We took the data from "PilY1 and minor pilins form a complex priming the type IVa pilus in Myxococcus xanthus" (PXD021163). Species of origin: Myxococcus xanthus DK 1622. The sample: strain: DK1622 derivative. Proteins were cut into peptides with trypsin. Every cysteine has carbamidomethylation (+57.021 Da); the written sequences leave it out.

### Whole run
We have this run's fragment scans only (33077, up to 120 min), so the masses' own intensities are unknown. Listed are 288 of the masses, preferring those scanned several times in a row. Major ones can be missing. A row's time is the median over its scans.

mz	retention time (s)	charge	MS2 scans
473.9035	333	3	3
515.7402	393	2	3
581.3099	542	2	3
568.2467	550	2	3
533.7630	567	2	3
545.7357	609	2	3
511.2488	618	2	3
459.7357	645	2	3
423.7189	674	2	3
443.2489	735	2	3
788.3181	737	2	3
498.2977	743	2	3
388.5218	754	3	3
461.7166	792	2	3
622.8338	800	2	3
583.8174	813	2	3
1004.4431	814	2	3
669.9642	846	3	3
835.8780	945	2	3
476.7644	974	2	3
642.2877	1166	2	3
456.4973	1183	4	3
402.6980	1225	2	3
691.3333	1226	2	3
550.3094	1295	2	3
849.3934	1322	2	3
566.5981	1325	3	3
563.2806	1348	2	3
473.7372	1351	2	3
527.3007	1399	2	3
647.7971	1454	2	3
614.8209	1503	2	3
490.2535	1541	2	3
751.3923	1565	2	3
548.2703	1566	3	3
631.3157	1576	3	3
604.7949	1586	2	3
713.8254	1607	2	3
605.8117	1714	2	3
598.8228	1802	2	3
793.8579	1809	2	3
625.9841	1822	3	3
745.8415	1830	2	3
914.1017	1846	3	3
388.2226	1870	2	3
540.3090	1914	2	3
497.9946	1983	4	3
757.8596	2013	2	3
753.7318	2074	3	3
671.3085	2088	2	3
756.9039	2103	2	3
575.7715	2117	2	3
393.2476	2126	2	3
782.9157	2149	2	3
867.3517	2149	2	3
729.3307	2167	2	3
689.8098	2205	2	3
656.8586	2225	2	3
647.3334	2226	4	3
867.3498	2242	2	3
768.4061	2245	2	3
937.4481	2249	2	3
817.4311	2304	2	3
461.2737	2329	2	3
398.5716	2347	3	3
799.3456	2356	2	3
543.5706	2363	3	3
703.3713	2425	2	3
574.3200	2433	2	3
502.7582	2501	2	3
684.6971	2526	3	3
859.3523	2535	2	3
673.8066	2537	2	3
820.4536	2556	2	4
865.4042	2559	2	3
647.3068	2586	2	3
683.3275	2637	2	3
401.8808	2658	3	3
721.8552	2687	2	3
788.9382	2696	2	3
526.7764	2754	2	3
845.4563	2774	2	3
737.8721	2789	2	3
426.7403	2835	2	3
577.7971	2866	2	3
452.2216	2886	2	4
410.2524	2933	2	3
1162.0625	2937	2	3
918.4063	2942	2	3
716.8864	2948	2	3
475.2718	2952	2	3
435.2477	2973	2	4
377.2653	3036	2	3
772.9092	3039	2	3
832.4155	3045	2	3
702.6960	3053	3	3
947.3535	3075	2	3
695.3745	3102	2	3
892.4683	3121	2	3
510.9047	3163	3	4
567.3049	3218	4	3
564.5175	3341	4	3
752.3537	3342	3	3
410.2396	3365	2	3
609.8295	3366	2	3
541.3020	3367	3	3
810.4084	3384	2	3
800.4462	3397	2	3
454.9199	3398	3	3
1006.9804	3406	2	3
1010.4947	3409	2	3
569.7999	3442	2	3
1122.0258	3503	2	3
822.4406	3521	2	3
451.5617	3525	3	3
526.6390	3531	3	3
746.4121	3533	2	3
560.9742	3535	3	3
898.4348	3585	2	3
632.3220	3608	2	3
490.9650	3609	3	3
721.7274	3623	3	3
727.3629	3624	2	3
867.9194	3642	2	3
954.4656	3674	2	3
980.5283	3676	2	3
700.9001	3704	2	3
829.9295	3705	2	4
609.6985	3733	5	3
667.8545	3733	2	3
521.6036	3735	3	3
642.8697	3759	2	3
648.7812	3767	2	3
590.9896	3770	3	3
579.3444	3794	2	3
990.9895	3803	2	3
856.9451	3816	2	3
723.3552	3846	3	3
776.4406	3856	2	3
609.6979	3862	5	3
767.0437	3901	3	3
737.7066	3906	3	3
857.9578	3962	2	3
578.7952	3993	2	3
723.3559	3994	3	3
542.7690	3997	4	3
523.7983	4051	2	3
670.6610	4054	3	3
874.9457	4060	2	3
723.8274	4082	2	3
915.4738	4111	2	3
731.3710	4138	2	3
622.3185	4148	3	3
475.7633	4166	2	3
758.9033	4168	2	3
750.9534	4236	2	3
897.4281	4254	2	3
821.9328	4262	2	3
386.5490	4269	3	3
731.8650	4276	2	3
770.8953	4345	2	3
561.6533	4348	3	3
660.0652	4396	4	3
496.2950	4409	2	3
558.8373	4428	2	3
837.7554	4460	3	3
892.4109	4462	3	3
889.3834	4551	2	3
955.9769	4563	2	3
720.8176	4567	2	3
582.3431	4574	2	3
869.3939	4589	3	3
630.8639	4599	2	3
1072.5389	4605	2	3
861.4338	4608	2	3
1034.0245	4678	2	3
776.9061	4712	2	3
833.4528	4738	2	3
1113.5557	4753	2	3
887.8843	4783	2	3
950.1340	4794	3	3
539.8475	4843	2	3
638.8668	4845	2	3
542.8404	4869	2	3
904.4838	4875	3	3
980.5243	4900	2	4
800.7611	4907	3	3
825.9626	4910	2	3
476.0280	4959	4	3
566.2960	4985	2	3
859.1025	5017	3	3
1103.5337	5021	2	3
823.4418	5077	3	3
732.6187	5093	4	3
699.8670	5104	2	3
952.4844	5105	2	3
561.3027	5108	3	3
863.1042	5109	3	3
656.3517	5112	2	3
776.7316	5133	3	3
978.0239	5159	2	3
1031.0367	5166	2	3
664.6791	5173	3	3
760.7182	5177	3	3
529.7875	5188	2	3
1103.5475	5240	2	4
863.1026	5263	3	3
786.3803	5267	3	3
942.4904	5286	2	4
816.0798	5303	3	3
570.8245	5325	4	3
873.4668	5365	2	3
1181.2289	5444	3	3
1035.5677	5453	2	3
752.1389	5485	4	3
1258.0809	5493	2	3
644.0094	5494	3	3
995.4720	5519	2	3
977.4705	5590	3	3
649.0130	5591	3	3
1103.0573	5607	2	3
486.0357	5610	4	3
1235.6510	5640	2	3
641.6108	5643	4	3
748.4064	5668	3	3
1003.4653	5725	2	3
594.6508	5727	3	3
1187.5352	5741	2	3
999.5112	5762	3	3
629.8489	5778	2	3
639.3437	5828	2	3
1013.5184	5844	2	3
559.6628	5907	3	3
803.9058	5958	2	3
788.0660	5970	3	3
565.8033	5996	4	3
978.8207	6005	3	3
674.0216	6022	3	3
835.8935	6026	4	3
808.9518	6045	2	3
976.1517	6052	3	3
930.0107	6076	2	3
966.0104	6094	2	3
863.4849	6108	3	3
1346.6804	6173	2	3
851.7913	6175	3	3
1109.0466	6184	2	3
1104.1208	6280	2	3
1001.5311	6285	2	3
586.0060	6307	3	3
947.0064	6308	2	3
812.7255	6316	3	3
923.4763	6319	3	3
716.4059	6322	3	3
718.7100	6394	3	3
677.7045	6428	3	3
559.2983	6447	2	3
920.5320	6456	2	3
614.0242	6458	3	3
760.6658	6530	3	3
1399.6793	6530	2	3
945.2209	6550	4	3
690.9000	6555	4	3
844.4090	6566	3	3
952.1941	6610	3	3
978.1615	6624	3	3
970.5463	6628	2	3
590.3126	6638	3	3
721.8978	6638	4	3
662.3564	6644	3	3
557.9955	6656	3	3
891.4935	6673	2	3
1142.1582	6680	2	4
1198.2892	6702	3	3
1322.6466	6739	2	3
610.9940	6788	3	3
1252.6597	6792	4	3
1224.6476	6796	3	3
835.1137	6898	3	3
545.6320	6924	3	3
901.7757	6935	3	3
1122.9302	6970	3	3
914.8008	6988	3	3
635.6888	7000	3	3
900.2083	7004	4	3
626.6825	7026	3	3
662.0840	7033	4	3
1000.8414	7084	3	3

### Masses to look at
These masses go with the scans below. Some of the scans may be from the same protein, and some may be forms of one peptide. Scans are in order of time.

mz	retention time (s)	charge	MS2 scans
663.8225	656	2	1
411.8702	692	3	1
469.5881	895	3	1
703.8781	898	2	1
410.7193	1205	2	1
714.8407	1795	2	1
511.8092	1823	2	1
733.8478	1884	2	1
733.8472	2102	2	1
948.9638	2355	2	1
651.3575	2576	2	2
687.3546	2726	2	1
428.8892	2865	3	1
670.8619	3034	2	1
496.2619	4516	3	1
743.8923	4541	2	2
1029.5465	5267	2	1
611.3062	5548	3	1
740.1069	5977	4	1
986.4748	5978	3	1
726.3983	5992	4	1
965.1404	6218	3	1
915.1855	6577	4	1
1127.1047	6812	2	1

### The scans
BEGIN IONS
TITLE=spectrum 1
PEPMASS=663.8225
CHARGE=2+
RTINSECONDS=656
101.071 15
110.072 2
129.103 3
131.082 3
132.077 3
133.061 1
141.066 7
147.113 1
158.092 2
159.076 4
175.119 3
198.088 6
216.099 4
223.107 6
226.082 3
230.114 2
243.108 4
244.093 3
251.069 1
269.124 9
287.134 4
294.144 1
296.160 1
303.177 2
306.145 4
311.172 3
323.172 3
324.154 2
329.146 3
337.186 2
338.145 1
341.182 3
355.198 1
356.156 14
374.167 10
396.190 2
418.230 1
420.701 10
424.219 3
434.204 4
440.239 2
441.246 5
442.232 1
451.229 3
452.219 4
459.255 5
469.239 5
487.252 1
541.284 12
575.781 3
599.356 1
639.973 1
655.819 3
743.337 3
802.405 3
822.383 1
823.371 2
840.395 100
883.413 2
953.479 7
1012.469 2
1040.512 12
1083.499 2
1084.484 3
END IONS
Fragment annotation: Q immonium (101.071), H immonium (110.072), a2 (131.082), b2-18 (141.066), y1-17 (158.092), b2 (159.076), y1 (175.119), int. QS-18 (198.088), int. QS (216.099), int. TQ (230.114), b3-18 (269.124), b3 (287.134), y3 (303.177), b4-18 (356.156), b4 (374.167), y8^2 (420.701), y4 (440.239), a5 (459.255), b5-18 (469.239), b5 (487.252), y5 (541.284), y11-18^2 (575.781), y7 (743.337), y8-18 (822.383), y8-17 (823.371), y8 (840.395), y9 (953.479), y10 (1040.512)
Candidate: GTQSLPSDTHGAR, 0.99

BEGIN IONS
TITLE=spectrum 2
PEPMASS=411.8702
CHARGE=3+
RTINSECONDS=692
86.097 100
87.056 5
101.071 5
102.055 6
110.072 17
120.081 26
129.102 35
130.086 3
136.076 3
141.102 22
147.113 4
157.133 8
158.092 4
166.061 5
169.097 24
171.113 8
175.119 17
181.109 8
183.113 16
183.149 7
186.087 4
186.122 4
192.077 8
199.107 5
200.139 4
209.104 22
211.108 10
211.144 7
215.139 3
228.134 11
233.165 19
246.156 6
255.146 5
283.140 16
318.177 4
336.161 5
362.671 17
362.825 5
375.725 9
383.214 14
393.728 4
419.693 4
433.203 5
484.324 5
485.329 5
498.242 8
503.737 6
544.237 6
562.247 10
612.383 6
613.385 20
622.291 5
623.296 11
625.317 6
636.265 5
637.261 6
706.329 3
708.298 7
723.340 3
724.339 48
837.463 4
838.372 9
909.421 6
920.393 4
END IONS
Fragment annotation: L/I immonium (86.097), N immonium (87.056), E immonium (102.055), H immonium (110.072), int. PA-28 (141.102), y1-17 (158.092), int. PA (169.097), y1 (175.119), int. HA-28 (181.109), int. AN (186.087), a2 (200.139), int. HA (209.104), b2-17 (211.108), b2 (228.134), y2 (246.156), int. NPA (283.140), y9^3 (336.161), y6^2 (362.671), y3 (383.214), y7^2 (419.693), y4 (498.242), y9^2 (503.737), y6-18 (706.329), y6 (724.339), y7 (838.372), y8 (909.421)
Candidate: INPANPEDHAR, 0.99

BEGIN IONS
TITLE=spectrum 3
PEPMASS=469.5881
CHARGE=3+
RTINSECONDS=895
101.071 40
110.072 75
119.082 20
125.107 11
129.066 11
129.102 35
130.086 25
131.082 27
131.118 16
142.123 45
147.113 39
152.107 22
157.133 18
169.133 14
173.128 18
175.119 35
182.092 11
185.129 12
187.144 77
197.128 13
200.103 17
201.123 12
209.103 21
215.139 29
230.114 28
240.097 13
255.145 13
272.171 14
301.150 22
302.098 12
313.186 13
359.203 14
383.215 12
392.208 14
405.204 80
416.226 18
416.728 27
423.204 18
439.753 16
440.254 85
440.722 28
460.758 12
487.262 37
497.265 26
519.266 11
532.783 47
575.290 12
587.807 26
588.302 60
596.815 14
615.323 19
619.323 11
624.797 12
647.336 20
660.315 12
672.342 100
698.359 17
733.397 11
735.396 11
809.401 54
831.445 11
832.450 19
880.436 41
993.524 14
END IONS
Fragment annotation: Q immonium (101.071), H immonium (110.072), int. GA (129.066), int. AL-28 (157.133), y1 (175.119), int. AL (185.129), a2 (187.144), b2-18 (197.128), int. QA (200.103), int. AH (209.103), b2 (215.139), int. TQ (230.114), y2-17 (255.145), y2 (272.171), int. TQA (301.150), int. QAL (313.186), y3 (359.203), y8^2 (405.204), y9^2 (440.722), y5 (487.262), y10^2 (497.265), y11^2 (532.783), y12-18^2 (587.807), y12-17^2 (588.302), y12^2 (596.815), y6 (615.323), y13^2 (647.336), y7 (672.342), y8 (809.401), y9 (880.436), y10 (993.524)
Candidate: LTQALAHGQGASPR, 0.99

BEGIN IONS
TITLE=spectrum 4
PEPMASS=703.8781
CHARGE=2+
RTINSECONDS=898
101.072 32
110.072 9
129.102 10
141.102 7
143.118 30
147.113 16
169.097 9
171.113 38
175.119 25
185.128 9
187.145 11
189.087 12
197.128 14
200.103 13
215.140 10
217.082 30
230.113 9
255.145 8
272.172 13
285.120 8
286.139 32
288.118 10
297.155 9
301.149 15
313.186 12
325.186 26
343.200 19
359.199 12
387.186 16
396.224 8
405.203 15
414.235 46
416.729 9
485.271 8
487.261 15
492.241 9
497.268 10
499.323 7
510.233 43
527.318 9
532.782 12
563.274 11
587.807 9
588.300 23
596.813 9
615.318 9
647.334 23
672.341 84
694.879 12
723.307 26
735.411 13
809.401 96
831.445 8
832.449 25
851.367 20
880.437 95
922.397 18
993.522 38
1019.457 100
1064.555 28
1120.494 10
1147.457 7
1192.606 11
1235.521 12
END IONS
Same neutral mass as scan 3, in a different charge state and at about the same time. Recurring here: that scan's y8, y8^2, y9, y10, y10^2, y11^2, y12^2 and y13^2.
Fragment annotation: Q immonium (101.072), H immonium (110.072), y1 (175.119), int. AL (185.128), a2 (187.145), b2-18 (197.128), int. QA (200.103), b2 (215.140), int. TQ (230.113), y2-17 (255.145), y2 (272.172), int. TQA (301.149), int. QAL (313.186), b3-18 (325.186), b3 (343.200), y3 (359.199), b4-18 (396.224), y8^2 (405.203), b4 (414.235), y5 (487.261), y10^2 (497.268), a5 (499.323), b5 (527.318), y11^2 (532.782), y12-18^2 (587.807), y12-17^2 (588.300), y12^2 (596.813), y6 (615.318), y13^2 (647.334), y7 (672.341), p-18^2 (694.879), b7 (735.411), y8 (809.401), y9 (880.437), y10 (993.522), y11 (1064.555), y12 (1192.606)
Candidate: LTQALAHGQGASPR, 0.99
Probably co-isolated: VADTPAQCATSER (2+, m/z 703.32): b2 (171.113), b3 (286.139), b4 (387.186), y4 (492.241), y5 (563.274), y6 (723.307), y7 (851.367), y8 (922.397), y9 (1019.457)

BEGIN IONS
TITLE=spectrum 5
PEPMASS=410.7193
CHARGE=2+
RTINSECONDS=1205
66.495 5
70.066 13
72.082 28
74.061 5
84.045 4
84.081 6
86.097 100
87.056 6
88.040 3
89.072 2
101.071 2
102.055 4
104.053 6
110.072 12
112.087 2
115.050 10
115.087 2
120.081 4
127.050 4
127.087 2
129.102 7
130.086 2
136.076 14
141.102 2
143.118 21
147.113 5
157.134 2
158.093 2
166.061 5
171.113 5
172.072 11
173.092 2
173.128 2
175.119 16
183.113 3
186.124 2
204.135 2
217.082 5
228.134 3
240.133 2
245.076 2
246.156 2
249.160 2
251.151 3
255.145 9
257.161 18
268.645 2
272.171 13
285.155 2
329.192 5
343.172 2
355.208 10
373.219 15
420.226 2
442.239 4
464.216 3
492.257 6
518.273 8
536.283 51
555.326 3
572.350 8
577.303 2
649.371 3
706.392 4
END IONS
Fragment annotation: P immonium (70.066), T immonium (74.061), L/I immonium (86.097), a2 (87.056), R-17 immonium (112.087), b2 (115.050), Y immonium (136.076), int. GL-28 (143.118), y1-17 (158.093), int. GL (171.113), b3 (172.072), y1 (175.119), int. GGL (228.134), y2-17 (255.145), a4 (257.161), y4^2 (268.645), y2 (272.171), b4 (285.155), y3-18 (355.208), y3 (373.219), y4-18 (518.273), y4 (536.283), y5 (649.371), y6 (706.392)
Candidate: GGGLYTPR, 0.99

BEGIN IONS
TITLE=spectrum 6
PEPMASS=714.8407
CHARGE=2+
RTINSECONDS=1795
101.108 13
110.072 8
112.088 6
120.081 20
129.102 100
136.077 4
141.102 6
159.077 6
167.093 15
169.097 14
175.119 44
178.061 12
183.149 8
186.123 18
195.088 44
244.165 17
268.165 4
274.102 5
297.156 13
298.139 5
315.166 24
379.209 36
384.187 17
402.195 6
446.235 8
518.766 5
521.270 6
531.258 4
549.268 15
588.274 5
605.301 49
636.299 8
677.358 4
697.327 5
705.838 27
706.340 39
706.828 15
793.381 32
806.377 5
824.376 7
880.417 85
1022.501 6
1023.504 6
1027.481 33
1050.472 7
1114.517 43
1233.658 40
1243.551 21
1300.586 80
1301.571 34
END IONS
Fragment annotation: a1 (101.108), R-17 immonium (112.088), F immonium (120.081), b2-17 (169.097), y1 (175.119), b2 (186.123), int. GES (274.102), b3-18 (297.156), b3-17 (298.139), b3 (315.166), y3 (379.209), b4-18 (384.187), b4 (402.195), a5 (521.270), b5-18 (531.258), b5 (549.268), y5-17 (588.274), y5 (605.301), b6 (636.299), p-18^2 (705.838), p-18^2 iso1 (706.340), y7 (793.381), b8-18 (806.377), b8 (824.376), y8 (880.417), y9 (1027.481), b10 (1050.472), y10 (1114.517), y11 (1243.551), y12 (1300.586)
Candidate: KGESFSSTPEGFR, 0.99

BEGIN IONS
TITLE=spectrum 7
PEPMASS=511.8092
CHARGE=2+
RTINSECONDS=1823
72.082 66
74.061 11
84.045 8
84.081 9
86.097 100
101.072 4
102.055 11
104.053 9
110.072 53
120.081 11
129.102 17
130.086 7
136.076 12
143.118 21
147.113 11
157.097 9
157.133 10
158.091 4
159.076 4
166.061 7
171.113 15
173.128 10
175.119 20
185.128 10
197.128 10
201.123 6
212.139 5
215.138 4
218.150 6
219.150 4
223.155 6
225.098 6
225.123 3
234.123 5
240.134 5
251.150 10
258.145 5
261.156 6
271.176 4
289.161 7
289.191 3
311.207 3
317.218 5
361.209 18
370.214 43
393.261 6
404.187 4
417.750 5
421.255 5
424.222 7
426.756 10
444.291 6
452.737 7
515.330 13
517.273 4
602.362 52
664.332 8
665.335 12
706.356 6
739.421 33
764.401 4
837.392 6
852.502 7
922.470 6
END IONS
Fragment annotation: V immonium (72.082), L/I immonium (86.097), H immonium (110.072), int. GV-28 (129.102), a2 (143.118), int. GV (157.097), y1-17 (158.091), int. SA (159.076), b2 (171.113), y1 (175.119), int. IH-28 (223.155), int. HS (225.098), int. IH (251.150), y2-17 (271.176), y7-18^2 (361.209), y7^2 (370.214), a4 (393.261), y8-18^2 (417.750), b4 (421.255), y8^2 (426.756), y4 (444.291), y5 (515.330), y6 (602.362), y7 (739.421), y8 (852.502)
Candidate: GIIHSAGVLR, 0.99

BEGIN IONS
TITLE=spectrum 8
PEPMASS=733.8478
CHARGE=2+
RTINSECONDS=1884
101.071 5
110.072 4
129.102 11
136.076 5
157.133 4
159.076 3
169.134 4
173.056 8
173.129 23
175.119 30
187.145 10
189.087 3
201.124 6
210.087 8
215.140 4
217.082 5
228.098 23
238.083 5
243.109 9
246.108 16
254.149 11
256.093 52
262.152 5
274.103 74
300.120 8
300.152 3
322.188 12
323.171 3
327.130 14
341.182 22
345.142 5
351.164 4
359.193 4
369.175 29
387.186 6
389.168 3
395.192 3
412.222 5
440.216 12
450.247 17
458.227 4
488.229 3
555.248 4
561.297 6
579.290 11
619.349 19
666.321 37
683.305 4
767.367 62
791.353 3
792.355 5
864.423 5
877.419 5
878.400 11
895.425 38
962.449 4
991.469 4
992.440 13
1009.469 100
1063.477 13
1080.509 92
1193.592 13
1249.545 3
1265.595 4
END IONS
Fragment annotation: Q immonium (101.071), int. GT (159.076), b2 (173.056), y1 (175.119), int. TL-28 (187.145), int. TS (189.087), int. TL (215.140), int. SE (217.082), int. NQ (243.109), a3 (246.108), b3-18 (256.093), b3 (274.103), y2 (322.188), int. SEQ-18 (327.130), int. SEQ (345.142), a4 (359.193), b4-18 (369.175), b4 (387.186), b5-18 (440.216), y3 (450.247), b5 (458.227), b6-17 (555.248), y4 (579.290), y5 (666.321), b7-17 (683.305), y6 (767.367), y7-18 (877.419), y7-17 (878.400), y7 (895.425), y8-18 (991.469), y8-17 (992.440), y8 (1009.469), y9-17 (1063.477), y9 (1080.509), y10 (1193.592)
Candidate: DGTLANQTSEQFR, 0.99

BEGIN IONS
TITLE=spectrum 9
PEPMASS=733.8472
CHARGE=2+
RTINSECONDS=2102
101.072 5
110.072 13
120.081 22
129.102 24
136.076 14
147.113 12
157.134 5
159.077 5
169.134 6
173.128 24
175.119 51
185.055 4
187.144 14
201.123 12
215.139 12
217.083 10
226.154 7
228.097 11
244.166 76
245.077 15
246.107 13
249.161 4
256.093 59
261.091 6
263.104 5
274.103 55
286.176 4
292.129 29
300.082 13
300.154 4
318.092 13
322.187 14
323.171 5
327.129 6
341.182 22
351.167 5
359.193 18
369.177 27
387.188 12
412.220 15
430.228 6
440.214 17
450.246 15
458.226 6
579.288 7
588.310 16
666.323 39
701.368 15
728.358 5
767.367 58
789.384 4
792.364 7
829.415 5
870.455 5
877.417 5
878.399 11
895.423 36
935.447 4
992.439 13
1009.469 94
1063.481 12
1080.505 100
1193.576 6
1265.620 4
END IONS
The same precursor as scan 8, but 4 min later. Recurring here: scan 8's y2, y3, y4, y5, y6, y7, y8 and y9.
Fragment annotation: Q immonium (101.072), F immonium (120.081), int. GT (159.077), y1 (175.119), int. TL-28 (187.144), int. TL (215.139), int. SE (217.083), a3 (246.107), b3-18 (256.093), b3 (274.103), int. TLA (286.176), y2 (322.187), a4 (359.193), b4-18 (369.177), b4 (387.188), a5 (430.228), b5-18 (440.214), y3 (450.246), b5 (458.226), y4 (579.288), y5 (666.323), y6 (767.367), y7-18 (877.417), y7-17 (878.399), y7 (895.423), y8-17 (992.439), y8 (1009.469), y9-17 (1063.481), y9 (1080.505)
Candidate: DGTLANQTSEQFR, 0.99

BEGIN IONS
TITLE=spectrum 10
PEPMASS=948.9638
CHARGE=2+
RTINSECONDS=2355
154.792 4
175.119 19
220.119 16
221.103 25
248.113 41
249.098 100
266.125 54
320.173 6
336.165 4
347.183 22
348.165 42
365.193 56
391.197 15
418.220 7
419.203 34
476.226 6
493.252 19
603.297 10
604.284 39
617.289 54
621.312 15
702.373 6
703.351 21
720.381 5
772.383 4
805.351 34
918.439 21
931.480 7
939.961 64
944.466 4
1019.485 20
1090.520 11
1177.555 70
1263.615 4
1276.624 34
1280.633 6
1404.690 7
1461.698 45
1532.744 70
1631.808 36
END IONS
Fragment annotation: y1 (175.119), b2-18 (248.113), b2-17 (249.098), b2 (266.125), b3-18 (347.183), b3-17 (348.165), b3 (365.193), y3 (391.197), b4-18 (418.220), b4-17 (419.203), b5-17 (476.226), b5 (493.252), b6-18 (603.297), b6-17 (604.284), y5 (617.289), b6 (621.312), b7-18 (702.373), b7-17 (703.351), b7 (720.381), y7 (805.351), y8 (918.439), p-18^2 (939.961), y9 (1019.485), y10 (1090.520), y11 (1177.555), b13-17 (1263.615), y12 (1276.624), b13 (1280.633), y13 (1404.690), y14 (1461.698), y15 (1532.744), y16 (1631.808)
Candidate: QHVAGQVSATLGMPESER, 0.99

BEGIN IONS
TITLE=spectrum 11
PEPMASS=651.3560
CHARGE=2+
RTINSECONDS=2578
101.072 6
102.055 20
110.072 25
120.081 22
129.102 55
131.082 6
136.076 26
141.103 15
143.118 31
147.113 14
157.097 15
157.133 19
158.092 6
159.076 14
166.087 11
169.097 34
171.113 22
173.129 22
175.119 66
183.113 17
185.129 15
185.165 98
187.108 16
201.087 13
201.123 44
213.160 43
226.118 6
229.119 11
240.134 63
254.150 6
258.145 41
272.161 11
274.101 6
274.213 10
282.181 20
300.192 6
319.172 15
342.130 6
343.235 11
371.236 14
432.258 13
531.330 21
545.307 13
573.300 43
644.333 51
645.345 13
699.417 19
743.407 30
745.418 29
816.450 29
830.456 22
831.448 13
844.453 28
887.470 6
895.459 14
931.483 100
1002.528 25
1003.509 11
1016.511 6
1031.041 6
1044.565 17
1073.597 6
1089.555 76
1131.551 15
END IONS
Fragment annotation: y1-17 (158.092), b2-18 (169.097), y1 (175.119), b2 (187.108), b3-18 (240.134), int. SAL-18 (254.150), b3 (258.145), int. SAL (272.161), y5 (573.300), y6 (644.333), y7 (743.407), y8 (844.453), y9 (931.483), y10 (1044.565)
Candidate: VSALSTVAPSVDR, 0.99
Probably co-isolated: VLSADATVEQIR (2+, m/z 651.36): b2 (213.160), b3 (300.192), y4 (545.307), y6 (745.418), y9 (1002.528), y10 (1089.555)

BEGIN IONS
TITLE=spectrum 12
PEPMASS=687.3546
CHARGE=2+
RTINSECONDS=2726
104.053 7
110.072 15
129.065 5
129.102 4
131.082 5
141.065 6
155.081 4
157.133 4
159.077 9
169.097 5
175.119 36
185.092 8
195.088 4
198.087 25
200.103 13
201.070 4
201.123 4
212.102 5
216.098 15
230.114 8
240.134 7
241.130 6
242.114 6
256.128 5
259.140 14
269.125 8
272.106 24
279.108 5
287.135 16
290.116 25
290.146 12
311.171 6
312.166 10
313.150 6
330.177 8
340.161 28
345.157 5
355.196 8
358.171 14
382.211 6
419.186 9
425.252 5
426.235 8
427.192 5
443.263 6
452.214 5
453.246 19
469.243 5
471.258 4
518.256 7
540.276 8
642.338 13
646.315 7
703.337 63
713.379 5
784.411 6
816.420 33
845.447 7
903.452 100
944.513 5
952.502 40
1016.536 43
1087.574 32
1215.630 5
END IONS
Fragment annotation: int. GA (129.065), a2 (131.082), b2-18 (141.065), b2 (159.077), y1 (175.119), b3-18 (198.087), int. GAA (200.103), int. LS (201.123), int. TGA-18 (212.102), b3 (216.098), int. TGA (230.114), a4 (259.140), b4-18 (269.125), b4 (287.135), y2 (290.146), a5 (330.177), b5-18 (340.161), b5 (358.171), y3 (419.186), a6 (443.263), b6-18 (453.246), b6 (471.258), y4 (518.256), b7-18 (540.276), y5 (646.315), y6 (703.337), y7 (816.420), y8 (903.452), y9 (1016.536), y10 (1087.574), y12 (1215.630)
Candidate: GTGAALSLGQVEDR, 0.99

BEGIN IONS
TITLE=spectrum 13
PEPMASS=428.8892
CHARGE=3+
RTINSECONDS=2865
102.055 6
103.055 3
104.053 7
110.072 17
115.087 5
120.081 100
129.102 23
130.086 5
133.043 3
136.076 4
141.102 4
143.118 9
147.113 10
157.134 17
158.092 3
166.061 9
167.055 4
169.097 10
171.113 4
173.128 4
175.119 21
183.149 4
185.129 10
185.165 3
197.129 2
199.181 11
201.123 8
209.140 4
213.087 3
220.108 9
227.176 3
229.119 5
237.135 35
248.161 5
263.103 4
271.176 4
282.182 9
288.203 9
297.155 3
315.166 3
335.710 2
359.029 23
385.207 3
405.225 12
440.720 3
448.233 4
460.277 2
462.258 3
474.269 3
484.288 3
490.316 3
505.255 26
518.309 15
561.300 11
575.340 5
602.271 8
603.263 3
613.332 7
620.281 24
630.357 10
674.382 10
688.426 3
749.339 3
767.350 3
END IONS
Fragment annotation: H immonium (110.072), F immonium (120.081), C(cam) immonium (133.043), int. PA-28 (141.102), int. AL-28 (157.134), y1-17 (158.092), int. PA (169.097), y1 (175.119), int. AL (185.129), a2 (209.140), b2 (237.135), int. FD (263.103), y2-17 (271.176), int. PAL (282.182), y2 (288.203), b4 (405.225), y7^2 (440.720), y3 (448.233), a5 (490.316), y4 (505.255), b5 (518.309), y5-18 (602.271), y5 (620.281), y6-18 (749.339), y6 (767.350)
Candidate: VHPALFDGCLR, 0.99

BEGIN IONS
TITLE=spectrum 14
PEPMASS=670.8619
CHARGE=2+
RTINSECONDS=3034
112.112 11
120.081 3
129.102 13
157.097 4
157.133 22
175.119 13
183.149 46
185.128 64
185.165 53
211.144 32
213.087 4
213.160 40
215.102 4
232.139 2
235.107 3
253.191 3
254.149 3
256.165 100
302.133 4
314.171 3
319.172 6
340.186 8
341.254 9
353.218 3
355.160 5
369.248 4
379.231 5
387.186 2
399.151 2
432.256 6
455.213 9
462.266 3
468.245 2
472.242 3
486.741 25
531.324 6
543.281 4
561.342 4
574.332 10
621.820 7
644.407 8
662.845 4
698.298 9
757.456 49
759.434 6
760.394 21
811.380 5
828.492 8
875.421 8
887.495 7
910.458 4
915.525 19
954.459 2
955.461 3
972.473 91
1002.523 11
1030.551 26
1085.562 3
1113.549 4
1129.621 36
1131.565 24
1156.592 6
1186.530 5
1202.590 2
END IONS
Fragment annotation: a2 (157.133), y1 (175.119), int. LP-28 (183.149), b2 (185.128), int. LP (211.144), int. PD (213.087), b3 (256.165), a4 (341.254), b4 (369.248), int. PDGE (399.151), y10^2 (486.741), y11^2 (543.281), y6 (574.332), y8 (760.394), y9 (875.421), y10-18 (954.459), y10 (972.473), y11 (1085.562), y12 (1156.592)
Candidate: ALALPDGESGAAIR, 0.99

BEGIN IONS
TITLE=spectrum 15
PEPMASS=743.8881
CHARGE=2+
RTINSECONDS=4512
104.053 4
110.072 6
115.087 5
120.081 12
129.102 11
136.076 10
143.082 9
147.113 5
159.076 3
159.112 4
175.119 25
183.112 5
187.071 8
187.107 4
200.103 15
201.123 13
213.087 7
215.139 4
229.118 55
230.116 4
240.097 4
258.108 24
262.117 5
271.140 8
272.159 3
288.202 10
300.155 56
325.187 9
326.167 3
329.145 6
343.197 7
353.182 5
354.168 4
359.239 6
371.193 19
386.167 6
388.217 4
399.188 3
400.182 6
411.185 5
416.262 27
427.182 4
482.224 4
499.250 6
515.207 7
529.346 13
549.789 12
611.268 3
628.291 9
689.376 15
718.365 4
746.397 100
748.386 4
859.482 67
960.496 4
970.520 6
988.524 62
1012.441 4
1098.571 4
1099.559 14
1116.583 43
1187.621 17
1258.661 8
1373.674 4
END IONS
Fragment annotation: int. AA-28 (115.087), int. AA (143.082), int. DA-28 (159.076), y1 (175.119), int. DA (187.071), int. AQ (200.103), a2 (201.123), b2 (229.118), int. QE-28 (230.116), int. QE-18 (240.097), int. QE (258.108), int. AAQ (271.140), a3 (272.159), y2 (288.202), b3 (300.155), int. AQE (329.145), a4 (343.197), b4-18 (353.182), y3 (359.239), b4 (371.193), int. DAAQ (386.167), int. AAQE (400.182), y4 (416.262), b5-17 (482.224), b5 (499.250), y5 (529.346), y10-18^2 (549.789), b6-17 (611.268), b6 (628.291), y6 (689.376), y7 (746.397), y8 (859.482), y9-18 (970.520), y9 (988.524), y10-18 (1098.571), y10-17 (1099.559), y10 (1116.583), y11 (1187.621), y12 (1258.661), y13 (1373.674)
Candidate: LDAAQELGCLGALR, 0.99

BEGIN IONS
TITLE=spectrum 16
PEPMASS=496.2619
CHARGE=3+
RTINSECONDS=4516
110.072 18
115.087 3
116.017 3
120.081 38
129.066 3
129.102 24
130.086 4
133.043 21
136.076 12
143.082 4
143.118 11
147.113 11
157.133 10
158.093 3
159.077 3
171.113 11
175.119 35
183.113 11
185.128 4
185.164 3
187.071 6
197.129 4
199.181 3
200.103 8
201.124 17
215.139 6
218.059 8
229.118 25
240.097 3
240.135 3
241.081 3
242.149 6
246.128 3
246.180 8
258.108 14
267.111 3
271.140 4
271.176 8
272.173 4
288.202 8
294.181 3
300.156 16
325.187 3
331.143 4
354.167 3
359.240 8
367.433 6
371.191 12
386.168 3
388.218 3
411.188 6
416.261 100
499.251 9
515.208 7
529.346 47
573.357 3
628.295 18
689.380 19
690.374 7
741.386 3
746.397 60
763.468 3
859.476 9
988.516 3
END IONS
The same neutral mass as scan 15, at another charge and at about the same time. Shared peaks include that scan's y2, y3, y4, y5, y6, y7, y8 and y9.
Fragment annotation: int. AA-28 (115.087), int. GA (129.066), C(cam) immonium (133.043), int. AA (143.082), int. LG-28 (143.118), int. AL-28 (157.133), y1-17 (158.093), int. DA-28 (159.077), int. LG (171.113), y1 (175.119), int. AL (185.128), int. DA (187.071), int. AQ (200.103), a2 (201.124), int. GC (218.059), b2 (229.118), int. QE-18 (240.097), int. LGA (242.149), int. QE (258.108), int. AAQ (271.140), y2-17 (271.176), y2 (288.202), b3 (300.156), int. LGC (331.143), y3 (359.240), b4 (371.191), int. DAAQ (386.168), y4 (416.261), b5 (499.251), y5 (529.346), b6 (628.295), y6 (689.380), b7 (741.386), y7 (746.397), y8 (859.476), y9 (988.516)
Candidate: LDAAQELGCLGALR, 0.99

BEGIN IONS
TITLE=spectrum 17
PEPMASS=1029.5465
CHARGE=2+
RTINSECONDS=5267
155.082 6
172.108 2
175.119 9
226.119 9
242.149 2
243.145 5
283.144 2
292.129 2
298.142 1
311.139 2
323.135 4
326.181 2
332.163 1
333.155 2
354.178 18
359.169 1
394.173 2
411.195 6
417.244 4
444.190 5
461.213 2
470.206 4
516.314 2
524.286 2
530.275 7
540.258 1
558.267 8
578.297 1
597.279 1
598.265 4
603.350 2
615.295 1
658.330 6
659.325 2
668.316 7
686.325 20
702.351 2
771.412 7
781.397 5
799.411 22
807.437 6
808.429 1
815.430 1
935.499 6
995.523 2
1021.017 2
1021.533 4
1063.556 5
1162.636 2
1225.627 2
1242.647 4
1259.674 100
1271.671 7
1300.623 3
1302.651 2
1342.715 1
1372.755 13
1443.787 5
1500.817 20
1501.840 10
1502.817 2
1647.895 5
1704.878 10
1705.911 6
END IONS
Fragment annotation: b2 (155.082), y1 (175.119), b3 (226.119), int. GAI (242.149), int. GFS (292.129), a4 (326.181), int. QGF (333.155), b4 (354.178), b5-17 (394.173), b5 (411.195), y3 (417.244), int. QQGF (461.213), y4 (516.314), a6 (530.275), b6-18 (540.258), b6 (558.267), b7-18 (597.279), b7-17 (598.265), y5 (603.350), b7 (615.295), a8 (658.330), b8-18 (668.316), b8 (686.325), a9 (771.412), b9-18 (781.397), b9 (799.411), y7 (807.437), y15-18^2 (815.430), y8 (935.499), b11 (995.523), p-17^2 (1021.017), y9 (1063.556), y10 (1162.636), y11-17 (1242.647), y11 (1259.674), y12 (1372.755), y13 (1443.787), y14 (1500.817), y15 (1647.895)
Candidate: PGAQGFGAIPVQQGFSVLER, 0.99

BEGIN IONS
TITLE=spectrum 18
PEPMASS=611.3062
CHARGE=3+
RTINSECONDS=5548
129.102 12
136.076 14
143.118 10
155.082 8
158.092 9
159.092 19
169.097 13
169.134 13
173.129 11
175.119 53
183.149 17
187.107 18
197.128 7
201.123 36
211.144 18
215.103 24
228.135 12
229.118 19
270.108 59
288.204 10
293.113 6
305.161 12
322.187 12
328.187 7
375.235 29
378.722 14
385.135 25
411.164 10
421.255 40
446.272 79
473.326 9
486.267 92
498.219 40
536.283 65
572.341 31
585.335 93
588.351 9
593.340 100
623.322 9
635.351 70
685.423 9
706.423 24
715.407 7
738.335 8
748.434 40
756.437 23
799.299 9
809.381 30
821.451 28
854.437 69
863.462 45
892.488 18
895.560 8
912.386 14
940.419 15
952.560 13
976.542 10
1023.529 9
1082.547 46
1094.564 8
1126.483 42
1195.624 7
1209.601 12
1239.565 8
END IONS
Fragment annotation: y1-17 (158.092), y1 (175.119), a2 (187.107), b2 (215.103), y2 (288.204), b3 (328.187), y3 (375.235), int. ASHD (411.164), y4 (446.272), y5 (593.340), y6 (706.423), b7 (738.335), b8 (809.381), y7 (821.451), y8 (892.488), b9 (940.419), y9 (1023.529), y10 (1094.564), b11 (1126.483), y11 (1209.601), b12 (1239.565)
Candidate: VDIASHDAMADLFASLR, 0.99
Probably co-isolated: RLTDVPGDLDLVDVFR (3+, m/z 610.66): y2 (322.187), y3 (421.255), b4 (486.267), y4 (536.283), b5 (585.335), y5 (635.351), y6 (748.434), b8 (854.437), y7 (863.462), y8 (976.542), b10 (1082.547), b11 (1195.624)

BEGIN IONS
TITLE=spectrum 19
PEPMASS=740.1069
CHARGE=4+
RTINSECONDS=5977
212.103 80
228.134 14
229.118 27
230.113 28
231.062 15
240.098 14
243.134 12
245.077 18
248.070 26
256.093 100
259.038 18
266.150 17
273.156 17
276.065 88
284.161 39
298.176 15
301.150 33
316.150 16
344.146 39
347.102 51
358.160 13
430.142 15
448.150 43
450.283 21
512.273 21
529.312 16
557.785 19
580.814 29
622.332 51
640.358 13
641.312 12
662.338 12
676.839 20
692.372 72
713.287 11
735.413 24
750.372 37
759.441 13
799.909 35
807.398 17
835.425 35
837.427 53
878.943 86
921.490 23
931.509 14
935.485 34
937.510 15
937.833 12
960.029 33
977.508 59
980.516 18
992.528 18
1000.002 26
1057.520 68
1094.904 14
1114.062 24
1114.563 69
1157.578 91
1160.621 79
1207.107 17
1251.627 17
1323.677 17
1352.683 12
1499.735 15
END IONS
Fragment annotation: y4-17^2 (228.134), int. ID (229.118), int. EL (243.134), int. DE (245.077), a2 (248.070), int. PVS-18 (266.150), b2 (276.065), int. PVS (284.161), int. TPV (298.176), int. SID (316.150), b3 (347.102), int. IDE (358.160), b4-18 (430.142), b4 (448.150), int. PVSID (512.273), y5 (529.312), y10^2 (557.785), int. PVSIDE (641.312), y12^2 (676.839), y6 (692.372), b7-18 (713.287), y13^2 (750.372), y14^2 (799.909), y7 (807.398), y15^2 (835.425), y23^3 (837.427), y16^2 (878.943), y17^2 (935.485), y9 (977.508), y18^2 (1000.002), y19^2 (1057.520), y20^2 (1114.062), y10 (1114.563), y21^2 (1157.578), y22^2 (1207.107), y11 (1251.627), y12 (1352.683), y13 (1499.735)
Candidate: DCATPVSIDELSAVFTHHGLDYGPSLR, 0.99

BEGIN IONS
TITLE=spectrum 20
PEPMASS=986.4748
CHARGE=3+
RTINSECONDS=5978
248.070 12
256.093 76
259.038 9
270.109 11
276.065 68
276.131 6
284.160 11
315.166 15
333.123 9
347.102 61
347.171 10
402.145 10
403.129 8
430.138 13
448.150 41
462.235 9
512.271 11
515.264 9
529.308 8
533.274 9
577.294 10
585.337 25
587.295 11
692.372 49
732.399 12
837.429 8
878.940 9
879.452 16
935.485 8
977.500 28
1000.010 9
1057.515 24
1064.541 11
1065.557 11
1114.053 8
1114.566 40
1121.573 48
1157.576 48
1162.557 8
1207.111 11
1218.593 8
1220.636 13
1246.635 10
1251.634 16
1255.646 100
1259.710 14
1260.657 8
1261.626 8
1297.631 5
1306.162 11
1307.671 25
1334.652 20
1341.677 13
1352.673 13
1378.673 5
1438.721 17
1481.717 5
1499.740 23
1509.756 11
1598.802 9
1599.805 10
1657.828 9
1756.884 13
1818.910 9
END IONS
The same neutral mass as scan 19, in a different charge state and at about the same time. Shared peaks include scan 19's y13, y16^2, y17^2, y18^2, y19^2, y20^2, y21^2 and y22^2.
Fragment annotation: a2 (248.070), b2 (276.065), int. PVS (284.160), int. CAT (333.123), b3 (347.102), b4-18 (430.138), b4 (448.150), int. PVSID (512.271), y5 (529.308), y6 (692.372), y16^2 (878.940), y17^2 (935.485), y9 (977.500), y18^2 (1000.010), y19^2 (1057.515), y20^2 (1114.053), y10 (1114.566), y21^2 (1157.576), y22^2 (1207.111), y23-18^2 (1246.635), y11 (1251.634), y23^2 (1255.646), y24^2 (1306.162), y12-18 (1334.652), y25^2 (1341.677), y12 (1352.673), y13-18 (1481.717), y13 (1499.740), y14 (1598.802), y14 iso1 (1599.805), y16 (1756.884)
Candidate: DCATPVSIDELSAVFTHHGLDYGPSLR, 0.99
Probably co-isolated: SVQFAMSVGGQFFPEIAR (2+, m/z 985.99): b3 (315.166), b4 (462.235), b5 (533.274), y5 (585.337), y6 (732.399), y10 (1121.573), y11 (1220.636), y12 (1307.671), y13 (1438.721), y14 (1509.756)

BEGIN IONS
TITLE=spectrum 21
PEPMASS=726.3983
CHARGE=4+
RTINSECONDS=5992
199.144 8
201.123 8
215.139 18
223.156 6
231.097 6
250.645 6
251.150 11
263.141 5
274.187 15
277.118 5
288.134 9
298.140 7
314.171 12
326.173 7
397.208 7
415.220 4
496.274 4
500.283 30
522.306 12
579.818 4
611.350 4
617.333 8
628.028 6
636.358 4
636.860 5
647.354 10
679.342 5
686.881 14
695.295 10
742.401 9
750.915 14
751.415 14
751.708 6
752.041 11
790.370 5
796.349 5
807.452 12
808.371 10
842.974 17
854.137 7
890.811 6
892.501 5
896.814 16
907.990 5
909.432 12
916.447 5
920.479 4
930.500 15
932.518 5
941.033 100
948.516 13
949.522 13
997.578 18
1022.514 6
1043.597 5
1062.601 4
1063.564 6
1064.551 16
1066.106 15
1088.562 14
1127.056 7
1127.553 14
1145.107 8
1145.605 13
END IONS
Fragment annotation: b2 (215.139), int. LH-28 (223.156), int. TE (231.097), int. LH (251.150), b3-18 (326.173), y8^2 (522.306), y9^2 (579.818), y5 (611.350), y10^2 (636.358), y10^2 iso1 (636.860), y11^2 (686.881), y12-17^2 (742.401), y12^2 (750.915), y12^2 iso1 (751.415), y13^2 (807.452), y14^2 (842.974), y15^2 (892.501), y23^3 (896.814), b8 (909.432), y16-17^2 (932.518), y16^2 (941.033), y17^2 (997.578), b9 (1022.514), y8 (1043.597), y18^2 (1066.106)
Candidate: LTEEDALHLPVALQTLDLYRPLPER, 0.99

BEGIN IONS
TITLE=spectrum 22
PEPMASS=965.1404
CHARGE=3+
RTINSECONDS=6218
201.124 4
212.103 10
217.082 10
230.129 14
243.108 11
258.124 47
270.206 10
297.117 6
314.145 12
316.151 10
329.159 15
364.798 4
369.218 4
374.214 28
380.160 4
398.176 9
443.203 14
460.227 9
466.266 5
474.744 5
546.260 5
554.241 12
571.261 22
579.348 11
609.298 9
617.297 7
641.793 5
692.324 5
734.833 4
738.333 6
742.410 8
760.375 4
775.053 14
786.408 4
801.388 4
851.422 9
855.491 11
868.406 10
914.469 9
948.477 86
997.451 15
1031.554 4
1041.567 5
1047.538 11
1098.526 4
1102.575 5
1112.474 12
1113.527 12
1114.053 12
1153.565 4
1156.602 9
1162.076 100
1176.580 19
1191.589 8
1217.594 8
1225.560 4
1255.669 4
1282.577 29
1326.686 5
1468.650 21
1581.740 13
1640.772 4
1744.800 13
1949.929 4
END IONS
Fragment annotation: a2 (230.129), int. NQ (243.108), b2 (258.124), int. ANQ (314.145), b3 (329.159), y4 (374.214), b4 (443.203), int. PPTGL (466.266), y6 (546.260), b5-17 (554.241), b5 (571.261), int. PPTGLL (579.348), y7 (617.297), y14^2 (641.793), y15^2 (734.833), y10 (868.406), y11 (997.451), y12 (1112.474), y23-17^2 (1153.565), y23^2 (1162.076), y24-17^2 (1217.594), y13 (1225.560), y14 (1282.577), y15 (1468.650), y16 (1581.740), y17 (1744.800)
Candidate: AWANQPPTGLLYLWGLDEGGHAGDAGAR, 0.99
Probably co-isolated: TDVYNVPIHGPPSDLIEVPLESFAER (3+, m/z 965.49): b2 (217.082), b3 (316.151), y5 (609.298), b6 (692.324), y7 (851.422), y8 (948.477)

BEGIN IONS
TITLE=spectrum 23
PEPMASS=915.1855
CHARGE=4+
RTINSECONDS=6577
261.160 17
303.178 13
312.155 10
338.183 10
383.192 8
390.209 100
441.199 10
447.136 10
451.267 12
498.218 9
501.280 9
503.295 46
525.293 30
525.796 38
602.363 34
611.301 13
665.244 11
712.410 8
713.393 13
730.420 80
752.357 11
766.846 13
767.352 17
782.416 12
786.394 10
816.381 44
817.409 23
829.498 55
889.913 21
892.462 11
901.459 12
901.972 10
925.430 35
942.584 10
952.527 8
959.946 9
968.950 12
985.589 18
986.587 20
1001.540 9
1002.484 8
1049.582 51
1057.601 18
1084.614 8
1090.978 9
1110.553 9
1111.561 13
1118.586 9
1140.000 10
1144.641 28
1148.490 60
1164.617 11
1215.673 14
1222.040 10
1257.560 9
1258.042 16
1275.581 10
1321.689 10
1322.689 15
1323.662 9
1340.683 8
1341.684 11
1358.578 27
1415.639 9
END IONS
Fragment annotation: y2 (303.178), b4-18 (383.192), y3 (390.209), int. SEDD (447.136), y4 (503.295), y5 (602.363), y6-18 (712.410), y6-17 (713.393), y6 (730.420), b14^2 (766.846), b14^2 iso1 (767.352), b15^2 (816.381), y7 (829.498), b16^2 (889.913), b17^2 (925.430), y8 (942.584), b18-18^2 (959.946), b18^2 (968.950), y9 (1057.601), b20^2 (1090.978), b21-17^2 (1140.000), y10 (1144.641), b21^2 (1148.490), y11 (1215.673), b22^2 (1222.040), b23^2 (1257.560), b12 (1275.581), b25^2 (1358.578)
Candidate: AVTEEAHSANQHWAVFASEDDFASDLVQVLSQR, 0.99

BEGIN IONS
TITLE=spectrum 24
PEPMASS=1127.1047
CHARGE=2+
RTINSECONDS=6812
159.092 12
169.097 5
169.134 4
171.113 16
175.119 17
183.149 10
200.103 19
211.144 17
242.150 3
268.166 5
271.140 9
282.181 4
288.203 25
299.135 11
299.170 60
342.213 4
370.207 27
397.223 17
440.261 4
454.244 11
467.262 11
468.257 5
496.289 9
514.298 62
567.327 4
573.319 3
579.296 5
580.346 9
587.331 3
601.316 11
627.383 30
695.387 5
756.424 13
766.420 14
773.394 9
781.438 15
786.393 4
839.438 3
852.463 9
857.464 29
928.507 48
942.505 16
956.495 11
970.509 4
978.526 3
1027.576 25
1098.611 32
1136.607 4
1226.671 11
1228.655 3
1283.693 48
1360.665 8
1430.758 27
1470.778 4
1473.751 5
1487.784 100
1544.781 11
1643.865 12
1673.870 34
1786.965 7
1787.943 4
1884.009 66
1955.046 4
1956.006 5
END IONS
Fragment annotation: W immonium (159.092), int. AP (169.097), b2 (171.113), y1 (175.119), int. PL-28 (183.149), int. AQ (200.103), int. PL (211.144), int. AVA (242.150), int. AQA (271.140), int. APL (282.181), y2 (288.203), b3 (299.170), a4 (342.213), b4 (370.207), int. PLW (397.223), int. PLWG (454.244), b5 (467.262), int. APLW (468.257), y4-18 (496.289), y4 (514.298), b6 (580.346), int. PLWGF (601.316), y5 (627.383), y6 (756.424), b7 (766.420), y7 (857.464), y8 (928.507), y17^2 (942.505), b9 (970.509), y9 (1027.576), y10 (1098.611), y11 (1226.671), y12 (1283.693), y13 (1430.758), y14-17 (1470.778), y14 (1487.784), y15 (1673.870), y16 (1786.965), y17 (1884.009), y18 (1955.046)
Candidate: VAQAPLWGFGQAVATELPELR, 0.99

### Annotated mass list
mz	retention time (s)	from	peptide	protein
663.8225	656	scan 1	GTQSLPSDTHGAR	Polyketide synthase type I (Q1D4F0)
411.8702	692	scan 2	INPANPEDHAR	Polyketide synthase type I (Q1D4F0)
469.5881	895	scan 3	LTQALAHGQGASPR	Polyketide synthase type I (Q1D4F0)
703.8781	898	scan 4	LTQALAHGQGASPR	Polyketide synthase type I (Q1D4F0)
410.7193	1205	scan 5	GGGLYTPR	Polyketide synthase type I (Q1D4F0)
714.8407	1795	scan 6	KGESFSSTPEGFR	Polyketide synthase type I (Q1D4F0)
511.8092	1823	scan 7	GIIHSAGVLR	Polyketide synthase type I (Q1D4F0)
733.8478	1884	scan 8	DGTLANQTSEQFR	Polyketide synthase type I (Q1D4F0)
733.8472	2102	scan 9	DGTLANQTSEQFR	Polyketide synthase type I (Q1D4F0)
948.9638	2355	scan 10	QHVAGQVSATLGMPESER	Polyketide synthase type I (Q1D4F0)
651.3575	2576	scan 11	VSALSTVAPSVDR	Polyketide synthase type I (Q1D4F0)
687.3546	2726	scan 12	GTGAALSLGQVEDR	Polyketide synthase type I (Q1D4F0)
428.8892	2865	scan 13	VHPALFDGCLR	Polyketide synthase type I (Q1D4F0)
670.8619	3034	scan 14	ALALPDGESGAAIR	Polyketide synthase type I (Q1D4F0)
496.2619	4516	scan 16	LDAAQELGCLGALR	Polyketide synthase type I (Q1D4F0)
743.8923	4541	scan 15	LDAAQELGCLGALR	Polyketide synthase type I (Q1D4F0)
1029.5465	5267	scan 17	PGAQGFGAIPVQQGFSVLER	Polyketide synthase type I (Q1D4F0)
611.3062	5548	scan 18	VDIASHDAMADLFASLR	Polyketide synthase type I (Q1D4F0)
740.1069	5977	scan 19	DCATPVSIDELSAVFTHHGLDYGPSLR	Polyketide synthase type I (Q1D4F0)
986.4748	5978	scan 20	DCATPVSIDELSAVFTHHGLDYGPSLR	Polyketide synthase type I (Q1D4F0)
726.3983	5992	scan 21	LTEEDALHLPVALQTLDLYRPLPER	Polyketide synthase type I (Q1D4F0)
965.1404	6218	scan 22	AWANQPPTGLLYLWGLDEGGHAGDAGAR	Polyketide synthase type I (Q1D4F0)
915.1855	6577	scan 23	AVTEEAHSANQHWAVFASEDDFASDLVQVLSQR	Polyketide synthase type I (Q1D4F0)
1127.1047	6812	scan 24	VAQAPLWGFGQAVATELPELR	Polyketide synthase type I (Q1D4F0)

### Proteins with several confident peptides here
- Scans 1, 2, 3, 4, 5, 6, 7, 8, 9, 10, 11, 12, 13, 14, 15, 16, 17, 18, 19, 20, 21, 22, 23 and 24: 20 peptides of Polyketide synthase type I (MXAN_4298, Q1D4F0). These scans cover residues 1053-1065, 1071-1097, 1105-1118, 1124-1134, 1142-1166, 1234-1266, 1275-1298, 1302-1357, 1364-1397, 1418-1439, 1517-1533, 1540-1562, 1651-1670 and 1736-1753 of its 1853 residues.